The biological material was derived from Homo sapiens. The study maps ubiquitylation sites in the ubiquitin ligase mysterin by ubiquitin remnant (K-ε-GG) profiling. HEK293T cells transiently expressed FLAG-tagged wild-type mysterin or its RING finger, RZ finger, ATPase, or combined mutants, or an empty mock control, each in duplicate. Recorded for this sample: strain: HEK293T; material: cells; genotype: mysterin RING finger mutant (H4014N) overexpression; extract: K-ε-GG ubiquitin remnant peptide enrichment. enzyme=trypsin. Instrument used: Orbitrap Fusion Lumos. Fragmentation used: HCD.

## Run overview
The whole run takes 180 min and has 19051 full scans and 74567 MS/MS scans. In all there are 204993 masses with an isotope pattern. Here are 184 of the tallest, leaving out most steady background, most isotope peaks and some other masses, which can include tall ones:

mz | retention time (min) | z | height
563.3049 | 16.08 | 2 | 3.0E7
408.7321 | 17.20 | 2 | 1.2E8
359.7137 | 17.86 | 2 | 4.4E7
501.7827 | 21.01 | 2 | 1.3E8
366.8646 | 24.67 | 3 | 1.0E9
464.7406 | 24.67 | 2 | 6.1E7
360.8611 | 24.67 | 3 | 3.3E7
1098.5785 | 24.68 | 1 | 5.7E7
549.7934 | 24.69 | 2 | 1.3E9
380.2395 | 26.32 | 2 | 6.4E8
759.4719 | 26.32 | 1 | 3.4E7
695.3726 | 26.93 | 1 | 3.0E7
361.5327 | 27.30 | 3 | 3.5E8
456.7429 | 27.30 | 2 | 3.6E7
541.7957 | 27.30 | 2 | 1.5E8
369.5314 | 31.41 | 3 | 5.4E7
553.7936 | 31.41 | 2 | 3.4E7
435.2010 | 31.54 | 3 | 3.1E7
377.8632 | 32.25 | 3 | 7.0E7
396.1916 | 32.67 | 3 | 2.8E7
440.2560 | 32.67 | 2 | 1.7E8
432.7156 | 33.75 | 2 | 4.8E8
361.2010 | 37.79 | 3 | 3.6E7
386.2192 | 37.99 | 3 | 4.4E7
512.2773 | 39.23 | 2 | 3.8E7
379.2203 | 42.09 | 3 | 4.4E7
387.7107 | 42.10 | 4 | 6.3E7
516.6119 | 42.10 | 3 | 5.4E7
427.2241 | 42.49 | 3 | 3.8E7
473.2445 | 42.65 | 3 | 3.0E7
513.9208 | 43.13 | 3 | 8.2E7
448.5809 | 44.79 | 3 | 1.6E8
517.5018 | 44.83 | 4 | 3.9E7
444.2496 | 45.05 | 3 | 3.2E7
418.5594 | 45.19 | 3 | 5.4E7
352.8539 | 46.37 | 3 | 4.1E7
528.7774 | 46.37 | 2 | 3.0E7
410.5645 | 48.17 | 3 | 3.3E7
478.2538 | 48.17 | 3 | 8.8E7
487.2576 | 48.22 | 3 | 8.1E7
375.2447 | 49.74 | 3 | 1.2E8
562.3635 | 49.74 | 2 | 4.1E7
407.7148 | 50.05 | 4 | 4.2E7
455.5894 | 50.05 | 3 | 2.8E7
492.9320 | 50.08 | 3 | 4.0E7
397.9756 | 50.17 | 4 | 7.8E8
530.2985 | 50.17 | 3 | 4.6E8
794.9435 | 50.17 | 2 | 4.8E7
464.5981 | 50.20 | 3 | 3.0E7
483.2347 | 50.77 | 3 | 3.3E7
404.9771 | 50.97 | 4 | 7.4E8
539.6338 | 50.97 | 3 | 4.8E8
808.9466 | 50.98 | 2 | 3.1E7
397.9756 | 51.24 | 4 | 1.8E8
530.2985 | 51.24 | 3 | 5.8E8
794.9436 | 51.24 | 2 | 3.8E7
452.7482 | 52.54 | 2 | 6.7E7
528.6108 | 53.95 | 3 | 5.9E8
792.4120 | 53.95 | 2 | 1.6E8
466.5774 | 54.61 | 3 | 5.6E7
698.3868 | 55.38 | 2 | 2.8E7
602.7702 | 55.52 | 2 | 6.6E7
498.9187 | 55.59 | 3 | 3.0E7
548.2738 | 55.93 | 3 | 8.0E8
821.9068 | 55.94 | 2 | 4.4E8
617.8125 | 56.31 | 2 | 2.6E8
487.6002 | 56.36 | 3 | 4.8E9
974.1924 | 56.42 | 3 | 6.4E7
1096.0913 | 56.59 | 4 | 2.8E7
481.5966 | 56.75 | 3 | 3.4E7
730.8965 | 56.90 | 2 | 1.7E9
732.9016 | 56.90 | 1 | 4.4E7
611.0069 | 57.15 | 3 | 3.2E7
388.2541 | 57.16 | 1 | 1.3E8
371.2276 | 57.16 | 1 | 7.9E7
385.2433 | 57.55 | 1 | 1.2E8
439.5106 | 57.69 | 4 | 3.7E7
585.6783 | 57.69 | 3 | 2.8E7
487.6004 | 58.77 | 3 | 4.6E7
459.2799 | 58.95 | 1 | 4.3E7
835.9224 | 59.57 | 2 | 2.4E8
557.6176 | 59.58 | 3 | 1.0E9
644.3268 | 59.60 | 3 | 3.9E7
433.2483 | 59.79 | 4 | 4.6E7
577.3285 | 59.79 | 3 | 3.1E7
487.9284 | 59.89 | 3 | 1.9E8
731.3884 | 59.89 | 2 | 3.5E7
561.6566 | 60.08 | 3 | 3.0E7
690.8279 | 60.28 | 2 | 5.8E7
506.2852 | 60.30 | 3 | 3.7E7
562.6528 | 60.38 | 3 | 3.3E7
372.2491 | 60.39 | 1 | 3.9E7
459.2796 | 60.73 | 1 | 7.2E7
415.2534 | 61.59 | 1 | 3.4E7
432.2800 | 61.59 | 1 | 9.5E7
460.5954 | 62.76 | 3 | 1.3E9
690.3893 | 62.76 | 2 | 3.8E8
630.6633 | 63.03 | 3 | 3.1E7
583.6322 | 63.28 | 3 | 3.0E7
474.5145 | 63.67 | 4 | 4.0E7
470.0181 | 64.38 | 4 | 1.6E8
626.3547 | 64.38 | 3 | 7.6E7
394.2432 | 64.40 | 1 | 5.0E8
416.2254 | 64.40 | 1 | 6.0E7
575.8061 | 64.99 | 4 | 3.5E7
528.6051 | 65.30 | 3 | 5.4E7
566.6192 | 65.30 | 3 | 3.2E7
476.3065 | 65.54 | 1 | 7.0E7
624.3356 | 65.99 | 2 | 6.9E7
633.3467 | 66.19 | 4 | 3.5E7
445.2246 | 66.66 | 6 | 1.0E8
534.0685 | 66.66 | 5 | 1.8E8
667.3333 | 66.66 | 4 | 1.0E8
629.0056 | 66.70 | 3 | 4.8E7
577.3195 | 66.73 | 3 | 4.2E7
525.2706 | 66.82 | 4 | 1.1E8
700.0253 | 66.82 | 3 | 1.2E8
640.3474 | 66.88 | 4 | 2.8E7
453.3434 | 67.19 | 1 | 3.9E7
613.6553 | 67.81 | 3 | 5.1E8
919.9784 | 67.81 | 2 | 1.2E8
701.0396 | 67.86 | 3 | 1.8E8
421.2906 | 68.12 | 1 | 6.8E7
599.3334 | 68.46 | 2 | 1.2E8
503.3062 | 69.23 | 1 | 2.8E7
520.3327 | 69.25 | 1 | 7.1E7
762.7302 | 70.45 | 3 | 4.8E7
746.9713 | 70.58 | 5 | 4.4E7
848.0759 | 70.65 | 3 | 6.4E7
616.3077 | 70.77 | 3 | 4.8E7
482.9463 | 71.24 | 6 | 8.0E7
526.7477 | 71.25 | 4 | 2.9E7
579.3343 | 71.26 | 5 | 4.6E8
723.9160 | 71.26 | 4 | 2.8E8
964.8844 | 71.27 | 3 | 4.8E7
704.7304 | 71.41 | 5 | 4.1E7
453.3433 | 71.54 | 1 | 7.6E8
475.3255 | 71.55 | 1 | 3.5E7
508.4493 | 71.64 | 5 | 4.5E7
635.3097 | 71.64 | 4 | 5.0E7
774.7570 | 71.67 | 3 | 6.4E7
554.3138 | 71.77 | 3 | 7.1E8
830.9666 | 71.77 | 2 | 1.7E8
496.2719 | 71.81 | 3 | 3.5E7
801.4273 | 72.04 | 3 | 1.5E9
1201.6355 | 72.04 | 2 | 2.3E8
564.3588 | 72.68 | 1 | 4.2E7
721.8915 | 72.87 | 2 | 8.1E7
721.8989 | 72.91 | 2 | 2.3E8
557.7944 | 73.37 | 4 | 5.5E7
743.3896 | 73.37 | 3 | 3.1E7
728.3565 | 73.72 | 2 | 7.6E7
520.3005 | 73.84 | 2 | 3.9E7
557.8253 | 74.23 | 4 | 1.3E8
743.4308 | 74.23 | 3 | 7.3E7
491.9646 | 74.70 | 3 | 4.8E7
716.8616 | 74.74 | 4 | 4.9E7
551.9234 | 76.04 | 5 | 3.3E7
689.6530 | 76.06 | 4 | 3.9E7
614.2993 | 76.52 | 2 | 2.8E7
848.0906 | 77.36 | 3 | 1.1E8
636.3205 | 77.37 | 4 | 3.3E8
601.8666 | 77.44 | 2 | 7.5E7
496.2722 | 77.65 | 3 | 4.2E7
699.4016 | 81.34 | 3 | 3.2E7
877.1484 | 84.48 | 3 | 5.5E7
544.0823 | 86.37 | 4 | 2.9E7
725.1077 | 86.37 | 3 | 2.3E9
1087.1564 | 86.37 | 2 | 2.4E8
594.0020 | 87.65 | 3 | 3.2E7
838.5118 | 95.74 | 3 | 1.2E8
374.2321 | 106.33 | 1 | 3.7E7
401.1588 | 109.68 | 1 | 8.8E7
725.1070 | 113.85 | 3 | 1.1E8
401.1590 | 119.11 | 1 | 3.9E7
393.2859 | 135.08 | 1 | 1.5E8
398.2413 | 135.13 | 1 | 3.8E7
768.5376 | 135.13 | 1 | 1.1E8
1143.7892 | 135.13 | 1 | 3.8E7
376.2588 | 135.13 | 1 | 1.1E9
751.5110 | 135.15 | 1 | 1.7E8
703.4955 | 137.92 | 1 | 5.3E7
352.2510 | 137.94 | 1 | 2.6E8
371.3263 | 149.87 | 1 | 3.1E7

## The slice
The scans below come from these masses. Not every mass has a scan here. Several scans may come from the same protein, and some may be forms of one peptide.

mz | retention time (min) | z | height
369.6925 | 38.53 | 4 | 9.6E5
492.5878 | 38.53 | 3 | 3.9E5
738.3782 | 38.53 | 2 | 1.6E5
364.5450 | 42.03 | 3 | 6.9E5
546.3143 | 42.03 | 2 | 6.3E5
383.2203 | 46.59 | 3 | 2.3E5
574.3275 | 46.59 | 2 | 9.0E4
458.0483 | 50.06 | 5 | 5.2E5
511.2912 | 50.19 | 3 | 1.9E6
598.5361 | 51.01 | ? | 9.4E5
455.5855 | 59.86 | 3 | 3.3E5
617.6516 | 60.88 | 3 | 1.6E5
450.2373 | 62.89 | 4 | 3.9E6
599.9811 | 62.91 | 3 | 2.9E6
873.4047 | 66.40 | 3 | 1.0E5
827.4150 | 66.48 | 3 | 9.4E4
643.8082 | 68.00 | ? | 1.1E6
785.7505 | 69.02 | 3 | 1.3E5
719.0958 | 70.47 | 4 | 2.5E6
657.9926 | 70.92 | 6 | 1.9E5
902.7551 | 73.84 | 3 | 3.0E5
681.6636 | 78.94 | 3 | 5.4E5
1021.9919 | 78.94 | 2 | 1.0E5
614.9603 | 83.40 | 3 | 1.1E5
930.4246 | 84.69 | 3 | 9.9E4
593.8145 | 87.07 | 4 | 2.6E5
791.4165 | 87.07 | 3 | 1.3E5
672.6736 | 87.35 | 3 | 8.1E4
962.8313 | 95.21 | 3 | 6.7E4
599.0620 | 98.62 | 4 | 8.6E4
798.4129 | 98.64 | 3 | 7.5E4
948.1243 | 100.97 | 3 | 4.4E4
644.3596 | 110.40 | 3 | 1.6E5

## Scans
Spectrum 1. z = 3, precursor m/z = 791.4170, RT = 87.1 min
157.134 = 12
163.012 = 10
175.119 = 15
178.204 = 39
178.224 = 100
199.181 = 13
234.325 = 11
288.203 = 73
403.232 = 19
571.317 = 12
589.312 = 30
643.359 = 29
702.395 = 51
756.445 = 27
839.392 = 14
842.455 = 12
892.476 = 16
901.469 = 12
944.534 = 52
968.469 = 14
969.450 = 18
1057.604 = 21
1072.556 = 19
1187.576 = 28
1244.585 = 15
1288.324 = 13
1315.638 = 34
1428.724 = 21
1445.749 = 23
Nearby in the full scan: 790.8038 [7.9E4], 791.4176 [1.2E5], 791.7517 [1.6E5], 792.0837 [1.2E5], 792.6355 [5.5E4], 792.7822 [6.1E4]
Peptide candidates:
1. REPFLLSGGDDGALK[+114.0429]IWDLR: confident, 99%
Peak assignments:
ion	m/z
y1	175.119
y2	288.203
y3	403.232
y4	589.312
b5	643.359
y5	702.395
b6	756.445
b16++	892.476
y6	944.534
b10	1072.556
b11	1187.576
b12	1244.585
b13	1315.638
b14	1428.724

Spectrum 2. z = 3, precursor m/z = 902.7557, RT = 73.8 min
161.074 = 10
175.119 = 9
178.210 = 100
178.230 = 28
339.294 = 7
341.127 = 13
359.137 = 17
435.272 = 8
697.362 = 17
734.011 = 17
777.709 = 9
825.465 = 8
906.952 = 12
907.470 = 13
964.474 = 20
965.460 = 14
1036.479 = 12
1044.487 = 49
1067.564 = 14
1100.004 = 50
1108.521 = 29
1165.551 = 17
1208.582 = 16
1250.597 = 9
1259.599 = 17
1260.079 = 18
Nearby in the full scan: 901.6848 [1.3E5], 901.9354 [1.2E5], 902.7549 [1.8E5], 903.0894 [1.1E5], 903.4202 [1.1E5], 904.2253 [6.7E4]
Peptide candidates:
1. GMTSLQC[+57.0215]DC[+57.0215]TEK[+114.0429]LQNKFDFLR picked at isotope +1: confident, 99%
Peak assignments:
ion	m/z
a2	161.074
y1	175.119
b4-H2O	359.137
y3	435.272
y5	697.362
y6	825.465
y13++	906.952
y14++	964.474
y15++	1044.487
y8	1067.564
y16-NH3++	1100.004
y16++	1108.521
y18++	1208.582
y19-NH3++	1250.597

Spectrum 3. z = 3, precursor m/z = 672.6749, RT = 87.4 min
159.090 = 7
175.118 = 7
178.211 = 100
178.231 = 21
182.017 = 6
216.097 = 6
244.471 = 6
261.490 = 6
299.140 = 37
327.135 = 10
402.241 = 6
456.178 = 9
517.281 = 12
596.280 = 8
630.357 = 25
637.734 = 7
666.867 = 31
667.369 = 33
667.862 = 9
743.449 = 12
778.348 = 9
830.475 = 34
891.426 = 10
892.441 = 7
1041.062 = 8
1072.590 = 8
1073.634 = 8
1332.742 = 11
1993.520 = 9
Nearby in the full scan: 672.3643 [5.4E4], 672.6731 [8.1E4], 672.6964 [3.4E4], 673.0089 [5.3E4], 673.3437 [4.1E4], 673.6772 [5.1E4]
Peptide candidates:
1. YYELDPYK[+114.0429]SLLDNLR: confident, 99%
Peak assignments:
ion	m/z
y1	175.118
a2	299.140
b2	327.135
y3	402.241
b3	456.178
y4	517.281
y5	630.357
y10++	666.867
y10++ isotope	667.369
y6	743.449
y7	830.475
y8	1072.590
y10	1332.742

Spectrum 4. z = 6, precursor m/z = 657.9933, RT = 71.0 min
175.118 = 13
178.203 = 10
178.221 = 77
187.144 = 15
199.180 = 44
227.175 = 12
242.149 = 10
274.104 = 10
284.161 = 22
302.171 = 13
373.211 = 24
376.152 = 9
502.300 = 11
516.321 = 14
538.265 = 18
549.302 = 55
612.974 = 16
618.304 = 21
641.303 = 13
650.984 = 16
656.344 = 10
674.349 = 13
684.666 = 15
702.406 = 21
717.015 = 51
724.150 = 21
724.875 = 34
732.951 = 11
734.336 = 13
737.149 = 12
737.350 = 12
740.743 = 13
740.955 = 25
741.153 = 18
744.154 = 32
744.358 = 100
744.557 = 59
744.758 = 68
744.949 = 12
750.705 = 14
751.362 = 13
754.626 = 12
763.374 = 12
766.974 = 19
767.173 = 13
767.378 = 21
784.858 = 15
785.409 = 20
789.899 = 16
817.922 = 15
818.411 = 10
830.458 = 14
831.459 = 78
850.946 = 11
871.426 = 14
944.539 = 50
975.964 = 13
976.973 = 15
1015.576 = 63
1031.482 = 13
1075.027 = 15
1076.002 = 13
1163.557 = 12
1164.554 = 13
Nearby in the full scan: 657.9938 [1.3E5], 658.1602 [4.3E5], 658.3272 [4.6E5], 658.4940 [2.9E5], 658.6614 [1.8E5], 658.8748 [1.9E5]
Peptide candidates:
1. LLTGDC[+57.0215]QK[+114.0429]NIHLWTPTDGGSWHVDQRPFVGHTR: fairly confident, 90%
Peak assignments:
ion	m/z
y1	175.118
a2	199.180
b2	227.175
internal-TGD	274.104
y9++	549.302
y17+++	650.984
y11++	656.344
y18+++	684.666
y19+++	717.015
y12++	724.875
y20+++	750.705
y13++	817.922
y17++	975.964
y19++	1075.027

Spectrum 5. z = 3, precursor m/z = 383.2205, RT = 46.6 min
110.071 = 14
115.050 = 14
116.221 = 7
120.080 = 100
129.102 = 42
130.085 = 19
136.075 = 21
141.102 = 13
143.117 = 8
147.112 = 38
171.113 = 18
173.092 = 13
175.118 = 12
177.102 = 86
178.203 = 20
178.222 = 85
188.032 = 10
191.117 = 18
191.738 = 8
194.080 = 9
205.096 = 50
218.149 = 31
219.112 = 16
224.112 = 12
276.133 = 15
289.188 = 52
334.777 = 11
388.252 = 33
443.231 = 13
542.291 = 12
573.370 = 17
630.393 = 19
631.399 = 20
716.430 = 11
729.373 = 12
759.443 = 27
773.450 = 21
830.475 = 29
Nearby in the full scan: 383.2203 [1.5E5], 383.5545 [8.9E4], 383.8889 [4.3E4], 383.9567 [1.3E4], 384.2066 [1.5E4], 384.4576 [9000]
Peptide candidates:
1. IGFAEK[+114.0429]VAAK: confident, 99%
Peak assignments:
ion	m/z
imm. F	120.080
y1-H2O	129.102
y1-NH3	130.085
a2	143.117
y1	147.112
b2	171.113
y2	218.149
internal-GFA	276.133
y3	289.188
y4	388.252
internal-AEK[+114.0429]V	542.291
y5	630.393
y6	759.443
y7	830.475

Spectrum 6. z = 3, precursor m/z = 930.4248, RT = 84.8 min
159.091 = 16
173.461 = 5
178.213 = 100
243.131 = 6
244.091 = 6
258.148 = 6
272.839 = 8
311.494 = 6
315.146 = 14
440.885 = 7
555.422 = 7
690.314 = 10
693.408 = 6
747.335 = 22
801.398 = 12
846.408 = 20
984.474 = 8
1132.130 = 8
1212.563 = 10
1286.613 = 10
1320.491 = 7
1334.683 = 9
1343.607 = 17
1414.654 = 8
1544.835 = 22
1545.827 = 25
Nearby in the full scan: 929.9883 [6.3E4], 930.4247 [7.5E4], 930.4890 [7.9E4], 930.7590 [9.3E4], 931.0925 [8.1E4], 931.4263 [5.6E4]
Peptide candidates:
1. K[+114.0429]C[+57.0215]LAWFYEYAGPDEVVGPEGMEK: fairly confident, 90%
Peak assignments:
ion	m/z
imm. W	159.091
y2-H2O	258.148
y6	690.314
y7	747.335
y8	846.408
b8	1212.563
y12	1286.613
y13	1343.607
y14	1414.654

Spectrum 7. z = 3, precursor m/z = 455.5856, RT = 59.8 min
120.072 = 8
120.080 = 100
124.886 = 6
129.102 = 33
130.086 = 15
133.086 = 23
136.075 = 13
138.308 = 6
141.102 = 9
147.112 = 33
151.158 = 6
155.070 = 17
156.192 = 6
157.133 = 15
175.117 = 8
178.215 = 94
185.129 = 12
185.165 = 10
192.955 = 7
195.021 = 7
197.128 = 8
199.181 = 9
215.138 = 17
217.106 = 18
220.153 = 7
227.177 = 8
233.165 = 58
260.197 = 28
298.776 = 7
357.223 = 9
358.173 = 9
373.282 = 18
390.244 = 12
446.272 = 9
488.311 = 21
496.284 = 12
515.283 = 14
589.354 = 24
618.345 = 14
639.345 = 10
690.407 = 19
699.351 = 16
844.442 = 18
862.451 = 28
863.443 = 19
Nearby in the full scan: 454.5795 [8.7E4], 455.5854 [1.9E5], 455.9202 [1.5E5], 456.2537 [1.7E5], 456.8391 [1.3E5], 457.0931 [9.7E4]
Peptide candidates:
1. FLK[+114.0429]GDTTDLLK: confident, 99%
Peak assignments:
ion	m/z
imm. F	120.080
y1-H2O	129.102
y1-NH3	130.086
y1	147.112
internal-LL-CO	199.181
internal-LL	227.177
a2	233.165
y2	260.197
y3	373.282
y4	488.311
y5	589.354
y6	690.407
y8-H2O	844.442
y8	862.451

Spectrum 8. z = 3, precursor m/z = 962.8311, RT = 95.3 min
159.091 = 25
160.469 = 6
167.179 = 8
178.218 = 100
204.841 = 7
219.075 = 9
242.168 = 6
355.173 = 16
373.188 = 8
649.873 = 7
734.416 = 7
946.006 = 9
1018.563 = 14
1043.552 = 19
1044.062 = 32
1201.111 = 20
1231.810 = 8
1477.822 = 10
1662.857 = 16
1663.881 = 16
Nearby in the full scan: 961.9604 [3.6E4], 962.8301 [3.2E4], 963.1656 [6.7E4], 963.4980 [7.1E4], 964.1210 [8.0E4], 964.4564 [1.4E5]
Peptide candidates:
1. VSWLGEEPVAGVWSEK[+114.0429]GQVEVFALR: fairly confident, 90%
Peak assignments:
ion	m/z
imm. W	159.091
b3-H2O	355.173
b3	373.188
y6	734.416
y9	1018.563
y18++	1043.552
y18++ isotope	1044.062
y21++	1201.111
y13	1662.857

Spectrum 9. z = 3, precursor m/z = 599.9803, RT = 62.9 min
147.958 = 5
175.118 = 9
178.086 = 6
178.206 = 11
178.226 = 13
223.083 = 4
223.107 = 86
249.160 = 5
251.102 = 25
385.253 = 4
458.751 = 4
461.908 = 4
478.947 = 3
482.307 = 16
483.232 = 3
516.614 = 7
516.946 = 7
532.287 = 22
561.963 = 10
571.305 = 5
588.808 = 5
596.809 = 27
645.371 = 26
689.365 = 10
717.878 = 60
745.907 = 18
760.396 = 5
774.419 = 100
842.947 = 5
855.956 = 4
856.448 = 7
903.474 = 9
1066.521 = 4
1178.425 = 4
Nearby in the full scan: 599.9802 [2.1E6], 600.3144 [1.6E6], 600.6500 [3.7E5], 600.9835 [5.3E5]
Peptide candidates:
1. SYLK[+114.0429]EFRDYPPLR: confident, 99%
Peak assignments:
ion	m/z
y1	175.118
a2	223.107
b2	251.102
y3	385.253
y7++	458.751
y4	482.307
y11+++	516.614
y11+++ isotope	516.946
y8++	532.287
y9++	596.809
y5	645.371
y10++	717.878
y6	760.396
y11++	774.419
y12++	855.956

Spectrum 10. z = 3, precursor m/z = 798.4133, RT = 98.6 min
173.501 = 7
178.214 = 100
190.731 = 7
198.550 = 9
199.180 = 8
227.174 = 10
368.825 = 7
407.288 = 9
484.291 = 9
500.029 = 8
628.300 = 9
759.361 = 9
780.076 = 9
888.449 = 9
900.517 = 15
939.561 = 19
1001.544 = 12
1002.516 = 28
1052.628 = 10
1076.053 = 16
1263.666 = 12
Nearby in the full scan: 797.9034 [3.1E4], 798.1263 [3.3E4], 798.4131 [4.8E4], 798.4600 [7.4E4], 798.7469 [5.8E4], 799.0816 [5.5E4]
Peptide candidates:
1. K[+114.0429]FDLGQDVIDFTGHALALYR: fairly confident, 90%
Peak assignments:
ion	m/z
y16++	888.449
y8	900.517
y9	1001.544
y18++	1002.516
y19++	1076.053
y11	1263.666

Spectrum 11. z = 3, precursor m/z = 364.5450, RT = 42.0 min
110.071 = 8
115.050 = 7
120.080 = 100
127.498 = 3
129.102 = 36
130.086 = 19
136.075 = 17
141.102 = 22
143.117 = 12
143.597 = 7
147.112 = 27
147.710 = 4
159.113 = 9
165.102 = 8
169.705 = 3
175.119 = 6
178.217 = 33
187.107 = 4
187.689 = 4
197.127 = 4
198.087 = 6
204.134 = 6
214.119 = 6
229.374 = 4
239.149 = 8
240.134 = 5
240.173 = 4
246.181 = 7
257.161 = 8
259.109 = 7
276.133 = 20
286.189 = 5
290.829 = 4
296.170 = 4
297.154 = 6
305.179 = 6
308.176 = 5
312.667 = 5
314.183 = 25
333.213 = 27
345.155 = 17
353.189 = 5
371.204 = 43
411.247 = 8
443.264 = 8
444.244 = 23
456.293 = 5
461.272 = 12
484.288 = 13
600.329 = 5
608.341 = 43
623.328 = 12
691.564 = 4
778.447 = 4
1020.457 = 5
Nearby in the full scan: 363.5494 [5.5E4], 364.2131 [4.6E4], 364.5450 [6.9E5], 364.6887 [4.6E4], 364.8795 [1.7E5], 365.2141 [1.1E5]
Peptide candidates:
1. K[+114.0429]AGIFQSVK: confident, 99%
Peak assignments:
ion	m/z
imm. F	120.080
y1-H2O	129.102
y1-NH3	130.086
y1	147.112
internal-SV-CO	159.113
internal-SV	187.107
y2	246.181
internal-FQ	276.133
a2	286.189
b2-H2O	296.170
b2-NH3	297.154
b2	314.183
y3	333.213
b3	371.204
y4-H2O	443.264
y4-NH3	444.244
a4	456.293
y4	461.272
b4	484.288
y5	608.341
y7	778.447

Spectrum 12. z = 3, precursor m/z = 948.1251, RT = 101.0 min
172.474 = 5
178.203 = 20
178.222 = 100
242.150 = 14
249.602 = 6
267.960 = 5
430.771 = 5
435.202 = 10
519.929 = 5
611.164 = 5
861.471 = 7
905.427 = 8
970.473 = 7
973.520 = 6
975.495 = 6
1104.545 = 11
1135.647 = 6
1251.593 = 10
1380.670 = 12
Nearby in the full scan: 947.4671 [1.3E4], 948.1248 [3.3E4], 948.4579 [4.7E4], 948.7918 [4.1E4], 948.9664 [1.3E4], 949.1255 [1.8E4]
Peptide candidates:
1. LQQYEEIIQSTEEFENALK[+114.0429]EMR: fairly confident, 90%
Peak assignments:
ion	m/z
b2	242.150
y3	435.202
y6	861.471
y7	975.495
y8	1104.545
y9	1251.593
y10	1380.670

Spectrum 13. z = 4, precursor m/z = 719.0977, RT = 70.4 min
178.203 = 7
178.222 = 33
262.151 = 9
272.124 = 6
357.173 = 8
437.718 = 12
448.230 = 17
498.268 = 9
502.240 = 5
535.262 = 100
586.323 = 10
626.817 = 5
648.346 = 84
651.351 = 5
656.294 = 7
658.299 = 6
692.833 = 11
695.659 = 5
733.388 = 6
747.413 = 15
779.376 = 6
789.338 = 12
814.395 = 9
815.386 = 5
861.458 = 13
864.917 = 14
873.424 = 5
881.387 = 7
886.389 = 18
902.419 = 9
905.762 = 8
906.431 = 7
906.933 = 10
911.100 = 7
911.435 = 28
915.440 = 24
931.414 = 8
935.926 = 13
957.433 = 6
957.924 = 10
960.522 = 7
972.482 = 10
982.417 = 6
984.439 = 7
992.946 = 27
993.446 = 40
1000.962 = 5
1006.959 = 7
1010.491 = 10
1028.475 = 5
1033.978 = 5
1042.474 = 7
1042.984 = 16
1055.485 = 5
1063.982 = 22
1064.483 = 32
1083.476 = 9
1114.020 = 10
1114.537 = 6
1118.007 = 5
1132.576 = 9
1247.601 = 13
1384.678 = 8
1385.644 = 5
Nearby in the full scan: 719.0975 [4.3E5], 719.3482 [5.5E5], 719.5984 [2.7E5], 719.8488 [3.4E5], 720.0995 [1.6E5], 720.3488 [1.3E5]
Peptide candidates:
1. AAPSK[+114.0429]AC[+57.0215]MLTTATAHDGDVNVISWSR: confident, 99%
Peak assignments:
ion	m/z
y2	262.151
internal-GDV	272.124
y3	448.230
internal-APSK[+114.0429]	498.268
y4	535.262
y5	648.346
internal-PSK[+114.0429]AC[+57.0215]	658.299
y12++	692.833
y6	747.413
internal-PSK[+114.0429]AC[+57.0215]M	789.338
y15++	814.395
y7	861.458
y16++	864.917
y17-H2O++	906.431
y17-NH3++	906.933
y24+++	911.100
y17++	915.440
b8	931.414
b18++	957.433
y8	960.522
b19++	1006.959
b20++	1063.982
b20++ isotope	1064.483
y10	1132.576
y11	1247.601

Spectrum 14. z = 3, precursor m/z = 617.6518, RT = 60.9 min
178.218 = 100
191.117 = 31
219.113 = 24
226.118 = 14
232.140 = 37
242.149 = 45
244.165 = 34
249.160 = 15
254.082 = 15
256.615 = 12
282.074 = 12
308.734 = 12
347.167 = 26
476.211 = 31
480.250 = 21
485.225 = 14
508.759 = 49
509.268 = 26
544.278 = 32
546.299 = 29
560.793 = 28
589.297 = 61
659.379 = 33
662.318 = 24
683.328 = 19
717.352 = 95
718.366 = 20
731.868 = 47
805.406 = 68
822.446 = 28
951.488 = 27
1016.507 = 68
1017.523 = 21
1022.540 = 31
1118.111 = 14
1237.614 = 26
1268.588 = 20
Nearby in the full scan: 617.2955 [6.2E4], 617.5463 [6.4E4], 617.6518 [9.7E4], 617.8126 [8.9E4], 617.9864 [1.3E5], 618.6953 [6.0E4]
Peptide candidates:
1. LQFPQSQAEYIEK[+114.0429]R: confident, 99%
Peak assignments:
ion	m/z
b2	242.149
y3	546.299
y4	659.379
y11++	731.868
y12++	805.406
y5	822.446
y6	951.488
y9	1237.614

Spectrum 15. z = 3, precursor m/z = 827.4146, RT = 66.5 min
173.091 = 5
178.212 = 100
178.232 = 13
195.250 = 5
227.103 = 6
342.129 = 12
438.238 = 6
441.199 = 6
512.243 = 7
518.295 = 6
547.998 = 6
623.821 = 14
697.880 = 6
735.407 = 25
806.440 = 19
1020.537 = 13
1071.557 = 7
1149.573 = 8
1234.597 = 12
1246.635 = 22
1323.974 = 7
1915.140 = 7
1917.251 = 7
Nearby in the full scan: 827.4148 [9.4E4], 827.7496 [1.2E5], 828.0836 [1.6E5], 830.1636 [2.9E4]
Peptide candidates:
1. TATAK[+114.0429]GIQGEYPEDVAPTVGFSK: fairly confident, 90%
Peak assignments:
ion	m/z
b2	173.091
internal-PE	227.103
internal-PED	342.129
y4	438.238
internal-PEDV	441.199
y12++	623.821
y7	735.407
y8	806.440
y10	1020.537
b10	1071.557
y11	1149.573
b11	1234.597
y12	1246.635

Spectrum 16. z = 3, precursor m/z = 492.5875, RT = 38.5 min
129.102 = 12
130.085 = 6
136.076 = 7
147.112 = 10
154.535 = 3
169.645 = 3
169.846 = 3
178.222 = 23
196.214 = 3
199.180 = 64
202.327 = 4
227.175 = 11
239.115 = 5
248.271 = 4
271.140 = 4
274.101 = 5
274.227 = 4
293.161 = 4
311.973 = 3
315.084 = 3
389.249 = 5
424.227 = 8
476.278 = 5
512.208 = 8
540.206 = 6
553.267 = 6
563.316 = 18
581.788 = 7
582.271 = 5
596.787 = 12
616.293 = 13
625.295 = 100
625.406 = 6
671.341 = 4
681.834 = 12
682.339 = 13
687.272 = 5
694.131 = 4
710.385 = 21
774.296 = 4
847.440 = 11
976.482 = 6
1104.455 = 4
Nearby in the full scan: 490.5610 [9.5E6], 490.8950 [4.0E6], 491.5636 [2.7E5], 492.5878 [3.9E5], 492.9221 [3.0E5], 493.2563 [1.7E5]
Peptide candidates:
1. LISGEEHFSSK[+114.0429]K: confident, 99%
Peak assignments:
ion	m/z
y1-H2O	129.102
y1-NH3	130.085
y1	147.112
a2	199.180
b2	227.175
internal-SGE	274.101
y2	389.249
y6++	424.227
y3	476.278
y8++	553.267
y4	563.316
y10-H2O++	616.293
y10++	625.295
y11++	681.834
y11++ isotope	682.339
y5	710.385
y6	847.440
y7	976.482

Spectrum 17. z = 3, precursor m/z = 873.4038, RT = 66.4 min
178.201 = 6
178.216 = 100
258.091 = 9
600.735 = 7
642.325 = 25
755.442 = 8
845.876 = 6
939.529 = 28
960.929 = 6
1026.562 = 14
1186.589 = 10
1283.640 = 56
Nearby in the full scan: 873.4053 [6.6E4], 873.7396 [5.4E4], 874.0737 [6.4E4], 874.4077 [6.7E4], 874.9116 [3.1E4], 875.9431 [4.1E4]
Peptide candidates:
1. QDMC[+57.0215]K[+114.0429]AATESVPC[+57.0215]SPSPLAGEIR: tentative, 60%
Peak assignments:
ion	m/z
internal-PC[+57.0215]	258.091
y12++	642.325
y7	755.442
y9	939.529
y10	1026.562
y11	1186.589
y12	1283.640

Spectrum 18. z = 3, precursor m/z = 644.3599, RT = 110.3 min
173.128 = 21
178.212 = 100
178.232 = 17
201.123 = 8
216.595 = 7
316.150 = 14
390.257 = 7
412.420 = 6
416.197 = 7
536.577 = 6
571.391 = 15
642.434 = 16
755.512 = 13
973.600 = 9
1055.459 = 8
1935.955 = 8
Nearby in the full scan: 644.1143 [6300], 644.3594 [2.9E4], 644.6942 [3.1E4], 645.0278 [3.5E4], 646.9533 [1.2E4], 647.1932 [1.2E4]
Peptide candidates:
1. SLDIDTAK[+114.0429]SMLALLLGR: fairly confident, 90%
Peak assignments:
ion	m/z
a2	173.128
b2	201.123
b3	316.150
y5	571.391
y6	642.434
y7	755.512

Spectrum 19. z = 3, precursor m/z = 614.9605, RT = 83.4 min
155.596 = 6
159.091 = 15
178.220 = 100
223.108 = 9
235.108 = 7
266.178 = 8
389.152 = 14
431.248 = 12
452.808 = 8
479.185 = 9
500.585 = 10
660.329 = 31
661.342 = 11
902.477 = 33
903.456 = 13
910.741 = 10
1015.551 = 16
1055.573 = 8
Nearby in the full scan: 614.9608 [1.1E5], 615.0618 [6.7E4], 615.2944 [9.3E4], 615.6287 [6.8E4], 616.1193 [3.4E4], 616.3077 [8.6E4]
Peptide candidates:
1. YSDFEWLK[+114.0429]NELER: fairly confident, 90%
Peak assignments:
ion	m/z
imm. W	159.091
a2	223.108
y5	660.329
y6	902.477
y7	1015.551

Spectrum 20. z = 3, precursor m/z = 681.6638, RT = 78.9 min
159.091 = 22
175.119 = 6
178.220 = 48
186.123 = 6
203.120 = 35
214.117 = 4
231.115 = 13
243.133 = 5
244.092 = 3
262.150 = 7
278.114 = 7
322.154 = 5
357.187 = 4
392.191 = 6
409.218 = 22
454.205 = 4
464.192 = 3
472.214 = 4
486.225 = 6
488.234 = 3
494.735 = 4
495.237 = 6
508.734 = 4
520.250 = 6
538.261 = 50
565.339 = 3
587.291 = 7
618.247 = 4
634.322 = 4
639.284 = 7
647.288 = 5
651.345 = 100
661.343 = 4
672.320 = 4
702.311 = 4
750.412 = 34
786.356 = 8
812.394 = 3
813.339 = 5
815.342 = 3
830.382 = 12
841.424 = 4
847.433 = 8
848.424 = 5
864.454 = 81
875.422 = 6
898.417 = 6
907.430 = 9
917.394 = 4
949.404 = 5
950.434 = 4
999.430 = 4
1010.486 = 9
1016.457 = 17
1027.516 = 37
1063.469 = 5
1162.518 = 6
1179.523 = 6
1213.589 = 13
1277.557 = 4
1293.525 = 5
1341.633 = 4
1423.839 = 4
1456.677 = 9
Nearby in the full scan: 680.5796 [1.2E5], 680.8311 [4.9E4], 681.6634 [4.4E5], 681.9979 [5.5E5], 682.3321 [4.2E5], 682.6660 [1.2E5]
Peptide candidates:
1. VMNK[+114.0429]DQWYNVLEFSR: confident, 99%
Peak assignments:
ion	m/z
imm. W	159.091
y1	175.119
internal-NV-CO	186.123
a2	203.120
internal-NV	214.117
b2	231.115
internal-LE	243.133
internal-DQ	244.092
y2	262.150
internal-YN	278.114
internal-NK[+114.0429]	357.187
y3-NH3	392.191
y3	409.218
internal-WYN	464.192
internal-NK[+114.0429]D	472.214
internal-K[+114.0429]DQ	486.225
b7++	508.734
y4-H2O	520.250
y4	538.261
b4	587.291
y5-NH3	634.322
b9++	647.288
y5	651.345
b5	702.311
y6	750.412
b6	830.382
y7-NH3	847.433
y7	864.454
y13-NH3++	898.417
b7-NH3	999.430
y8-NH3	1010.486
b7	1016.457
y8	1027.516
b8	1179.523
y9	1213.589
y11	1456.677

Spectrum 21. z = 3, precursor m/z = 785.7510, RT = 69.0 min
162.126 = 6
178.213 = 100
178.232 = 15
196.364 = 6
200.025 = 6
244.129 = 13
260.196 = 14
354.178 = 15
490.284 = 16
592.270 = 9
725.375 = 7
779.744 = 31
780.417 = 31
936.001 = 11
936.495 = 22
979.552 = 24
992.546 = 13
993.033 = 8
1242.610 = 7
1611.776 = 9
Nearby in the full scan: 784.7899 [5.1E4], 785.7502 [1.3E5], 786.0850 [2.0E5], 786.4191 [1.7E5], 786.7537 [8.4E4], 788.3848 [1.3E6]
Peptide candidates:
1. EK[+114.0429]LC[+57.0215]FLDKVEPHATIAEIK: tentative, 60%
Peak assignments:
ion	m/z
y2	260.196
b2-H2O	354.178
y9++	490.284
prec-H2O+++	779.744
y16++	936.001
y16++ isotope	936.495
y9	979.552
y17++	992.546

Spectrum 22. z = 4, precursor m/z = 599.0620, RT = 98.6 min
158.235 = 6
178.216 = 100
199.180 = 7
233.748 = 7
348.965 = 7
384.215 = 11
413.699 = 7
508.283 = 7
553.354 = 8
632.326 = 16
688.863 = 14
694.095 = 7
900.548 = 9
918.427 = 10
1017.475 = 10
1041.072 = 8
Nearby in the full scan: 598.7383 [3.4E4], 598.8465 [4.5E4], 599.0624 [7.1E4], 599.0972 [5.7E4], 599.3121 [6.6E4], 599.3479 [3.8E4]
Peptide candidates:
1. K[+114.0429]FDLGQDVIDFTGHALALYR: tentative, 60%
Peak assignments:
ion	m/z
y11++	632.326
y12++	688.863
b7	918.427

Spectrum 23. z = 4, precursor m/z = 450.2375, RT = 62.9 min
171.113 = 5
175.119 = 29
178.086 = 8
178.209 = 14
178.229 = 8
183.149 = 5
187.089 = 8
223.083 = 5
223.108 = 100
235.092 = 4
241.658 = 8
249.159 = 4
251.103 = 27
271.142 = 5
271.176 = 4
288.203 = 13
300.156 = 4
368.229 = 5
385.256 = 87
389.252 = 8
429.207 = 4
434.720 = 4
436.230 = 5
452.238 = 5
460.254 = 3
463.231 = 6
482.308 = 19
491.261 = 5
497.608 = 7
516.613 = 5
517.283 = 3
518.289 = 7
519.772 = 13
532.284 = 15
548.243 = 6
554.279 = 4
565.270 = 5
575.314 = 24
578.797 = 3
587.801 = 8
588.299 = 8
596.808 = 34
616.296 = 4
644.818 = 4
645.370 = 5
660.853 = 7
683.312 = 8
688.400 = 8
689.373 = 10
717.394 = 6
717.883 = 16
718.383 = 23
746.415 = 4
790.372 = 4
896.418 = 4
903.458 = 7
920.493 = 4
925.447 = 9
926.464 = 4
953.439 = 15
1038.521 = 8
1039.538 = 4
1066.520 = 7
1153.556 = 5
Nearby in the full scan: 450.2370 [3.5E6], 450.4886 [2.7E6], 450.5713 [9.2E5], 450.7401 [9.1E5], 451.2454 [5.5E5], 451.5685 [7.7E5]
The same neutral mass as scan 9, in a different charge state and at about the same time. The peaks in common include scan 9's y1, y3, y4, y5, y8++, y9++, y10++ and y11+++.
Peptide candidates:
1. SYLK[+114.0429]EFRDYPPLR: confident, 99%
Peak assignments:
ion	m/z
y1	175.119
a2	223.108
y4++	241.658
b2	251.103
y2-NH3	271.176
y2	288.203
y3-NH3	368.229
y3	385.256
y4	482.308
y11+++	516.613
b7++	519.772
y8++	532.284
internal-EFRD	548.243
y9-H2O++	587.801
y9-NH3++	588.299
y9++	596.808
y5	645.370
y10++	717.883
y10++ isotope	718.383
b8	1153.556

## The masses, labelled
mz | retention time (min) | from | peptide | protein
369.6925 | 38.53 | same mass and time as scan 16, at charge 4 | LISGEEHFSSK[+114.0429]K | DCUN1D5
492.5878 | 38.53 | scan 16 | LISGEEHFSSK[+114.0429]K | DCUN1D5
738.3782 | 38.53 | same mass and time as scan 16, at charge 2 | LISGEEHFSSK[+114.0429]K | DCUN1D5
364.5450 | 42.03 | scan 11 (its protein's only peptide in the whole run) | K[+114.0429]AGIFQSVK | COX6C (rests on one peptide)
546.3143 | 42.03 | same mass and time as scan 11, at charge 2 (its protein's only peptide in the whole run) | K[+114.0429]AGIFQSVK | COX6C (rests on one peptide)
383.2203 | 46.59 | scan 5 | IGFAEK[+114.0429]VAAK | FH
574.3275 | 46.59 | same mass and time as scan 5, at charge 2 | IGFAEK[+114.0429]VAAK | FH
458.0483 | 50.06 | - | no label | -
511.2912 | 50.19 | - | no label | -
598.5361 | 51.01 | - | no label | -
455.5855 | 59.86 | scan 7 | FLK[+114.0429]GDTTDLLK | ZW10
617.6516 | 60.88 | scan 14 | LQFPQSQAEYIEK[+114.0429]R | ZNHIT6
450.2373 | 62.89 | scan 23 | SYLK[+114.0429]EFRDYPPLR | TECR
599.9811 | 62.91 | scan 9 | SYLK[+114.0429]EFRDYPPLR | TECR
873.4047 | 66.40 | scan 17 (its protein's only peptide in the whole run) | QDMC[+57.0215]K[+114.0429]AATESVPC[+57.0215]SPSPLAGEIR (uncertain) | C19orf47, if the peptide is right (rests on one peptide)
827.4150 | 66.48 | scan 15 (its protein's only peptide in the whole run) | TATAK[+114.0429]GIQGEYPEDVAPTVGFSK | ARL13B (rests on one peptide)
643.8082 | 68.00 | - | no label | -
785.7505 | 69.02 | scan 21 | EK[+114.0429]LC[+57.0215]FLDKVEPHATIAEIK (uncertain) | TECR, if the peptide is right
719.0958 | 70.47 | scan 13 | AAPSK[+114.0429]AC[+57.0215]MLTTATAHDGDVNVISWSR | GRWD1
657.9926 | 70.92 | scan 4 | LLTGDC[+57.0215]QK[+114.0429]NIHLWTPTDGGSWHVDQRPFVGHTR | GRWD1
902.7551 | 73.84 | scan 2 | GMTSLQC[+57.0215]DC[+57.0215]TEK[+114.0429]LQNKFDFLR picked at isotope +1 | DCUN1D5
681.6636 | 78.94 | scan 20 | VMNK[+114.0429]DQWYNVLEFSR | DCUN1D5
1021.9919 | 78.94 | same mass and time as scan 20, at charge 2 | VMNK[+114.0429]DQWYNVLEFSR | DCUN1D5
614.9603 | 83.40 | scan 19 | YSDFEWLK[+114.0429]NELER | SNX12
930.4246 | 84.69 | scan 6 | K[+114.0429]C[+57.0215]LAWFYEYAGPDEVVGPEGMEK | DCUN1D5
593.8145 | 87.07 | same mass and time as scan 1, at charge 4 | REPFLLSGGDDGALK[+114.0429]IWDLR | GRWD1
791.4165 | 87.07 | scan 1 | REPFLLSGGDDGALK[+114.0429]IWDLR | GRWD1
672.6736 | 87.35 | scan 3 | YYELDPYK[+114.0429]SLLDNLR | ZNHIT6
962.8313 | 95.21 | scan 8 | VSWLGEEPVAGVWSEK[+114.0429]GQVEVFALR | GRWD1
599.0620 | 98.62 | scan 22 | K[+114.0429]FDLGQDVIDFTGHALALYR (uncertain) | GDI2 (or a close relative), if the peptide is right
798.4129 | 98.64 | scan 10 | K[+114.0429]FDLGQDVIDFTGHALALYR | GDI2 (or a close relative)
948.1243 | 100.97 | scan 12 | LQQYEEIIQSTEEFENALK[+114.0429]EMR | ZW10
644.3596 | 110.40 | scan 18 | SLDIDTAK[+114.0429]SMLALLLGR | DCUN1D5

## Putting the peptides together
- Scans 1, 4, 8 and 13: 4 peptides of Glutamate-rich WD repeat-containing protein 1 (GRWD1, Q9BQ67). These scans cover residues 157-181, 230-262 and 293-338 of its 446 residues.
- Scans 2, 6, 16, 18 and 20: 5 peptides of DCN1-like protein 5 (DCUN1D5, Q9BTE7). These scans cover residues 39-72, 109-129, 156-172 and 191-205 of its 237 residues.
- Scans 3 and 14: 2 peptides of Box C/D snoRNA protein 1 (ZNHIT6, Q9NWK9). These scans cover residues 350-363 and 417-431 of its 470 residues.
- Scans 7 and 12: 2 peptides of Centromere/kinetochore protein zw10 homolog (ZW10, O43264). These scans cover residues 358-390 of its 779 residues.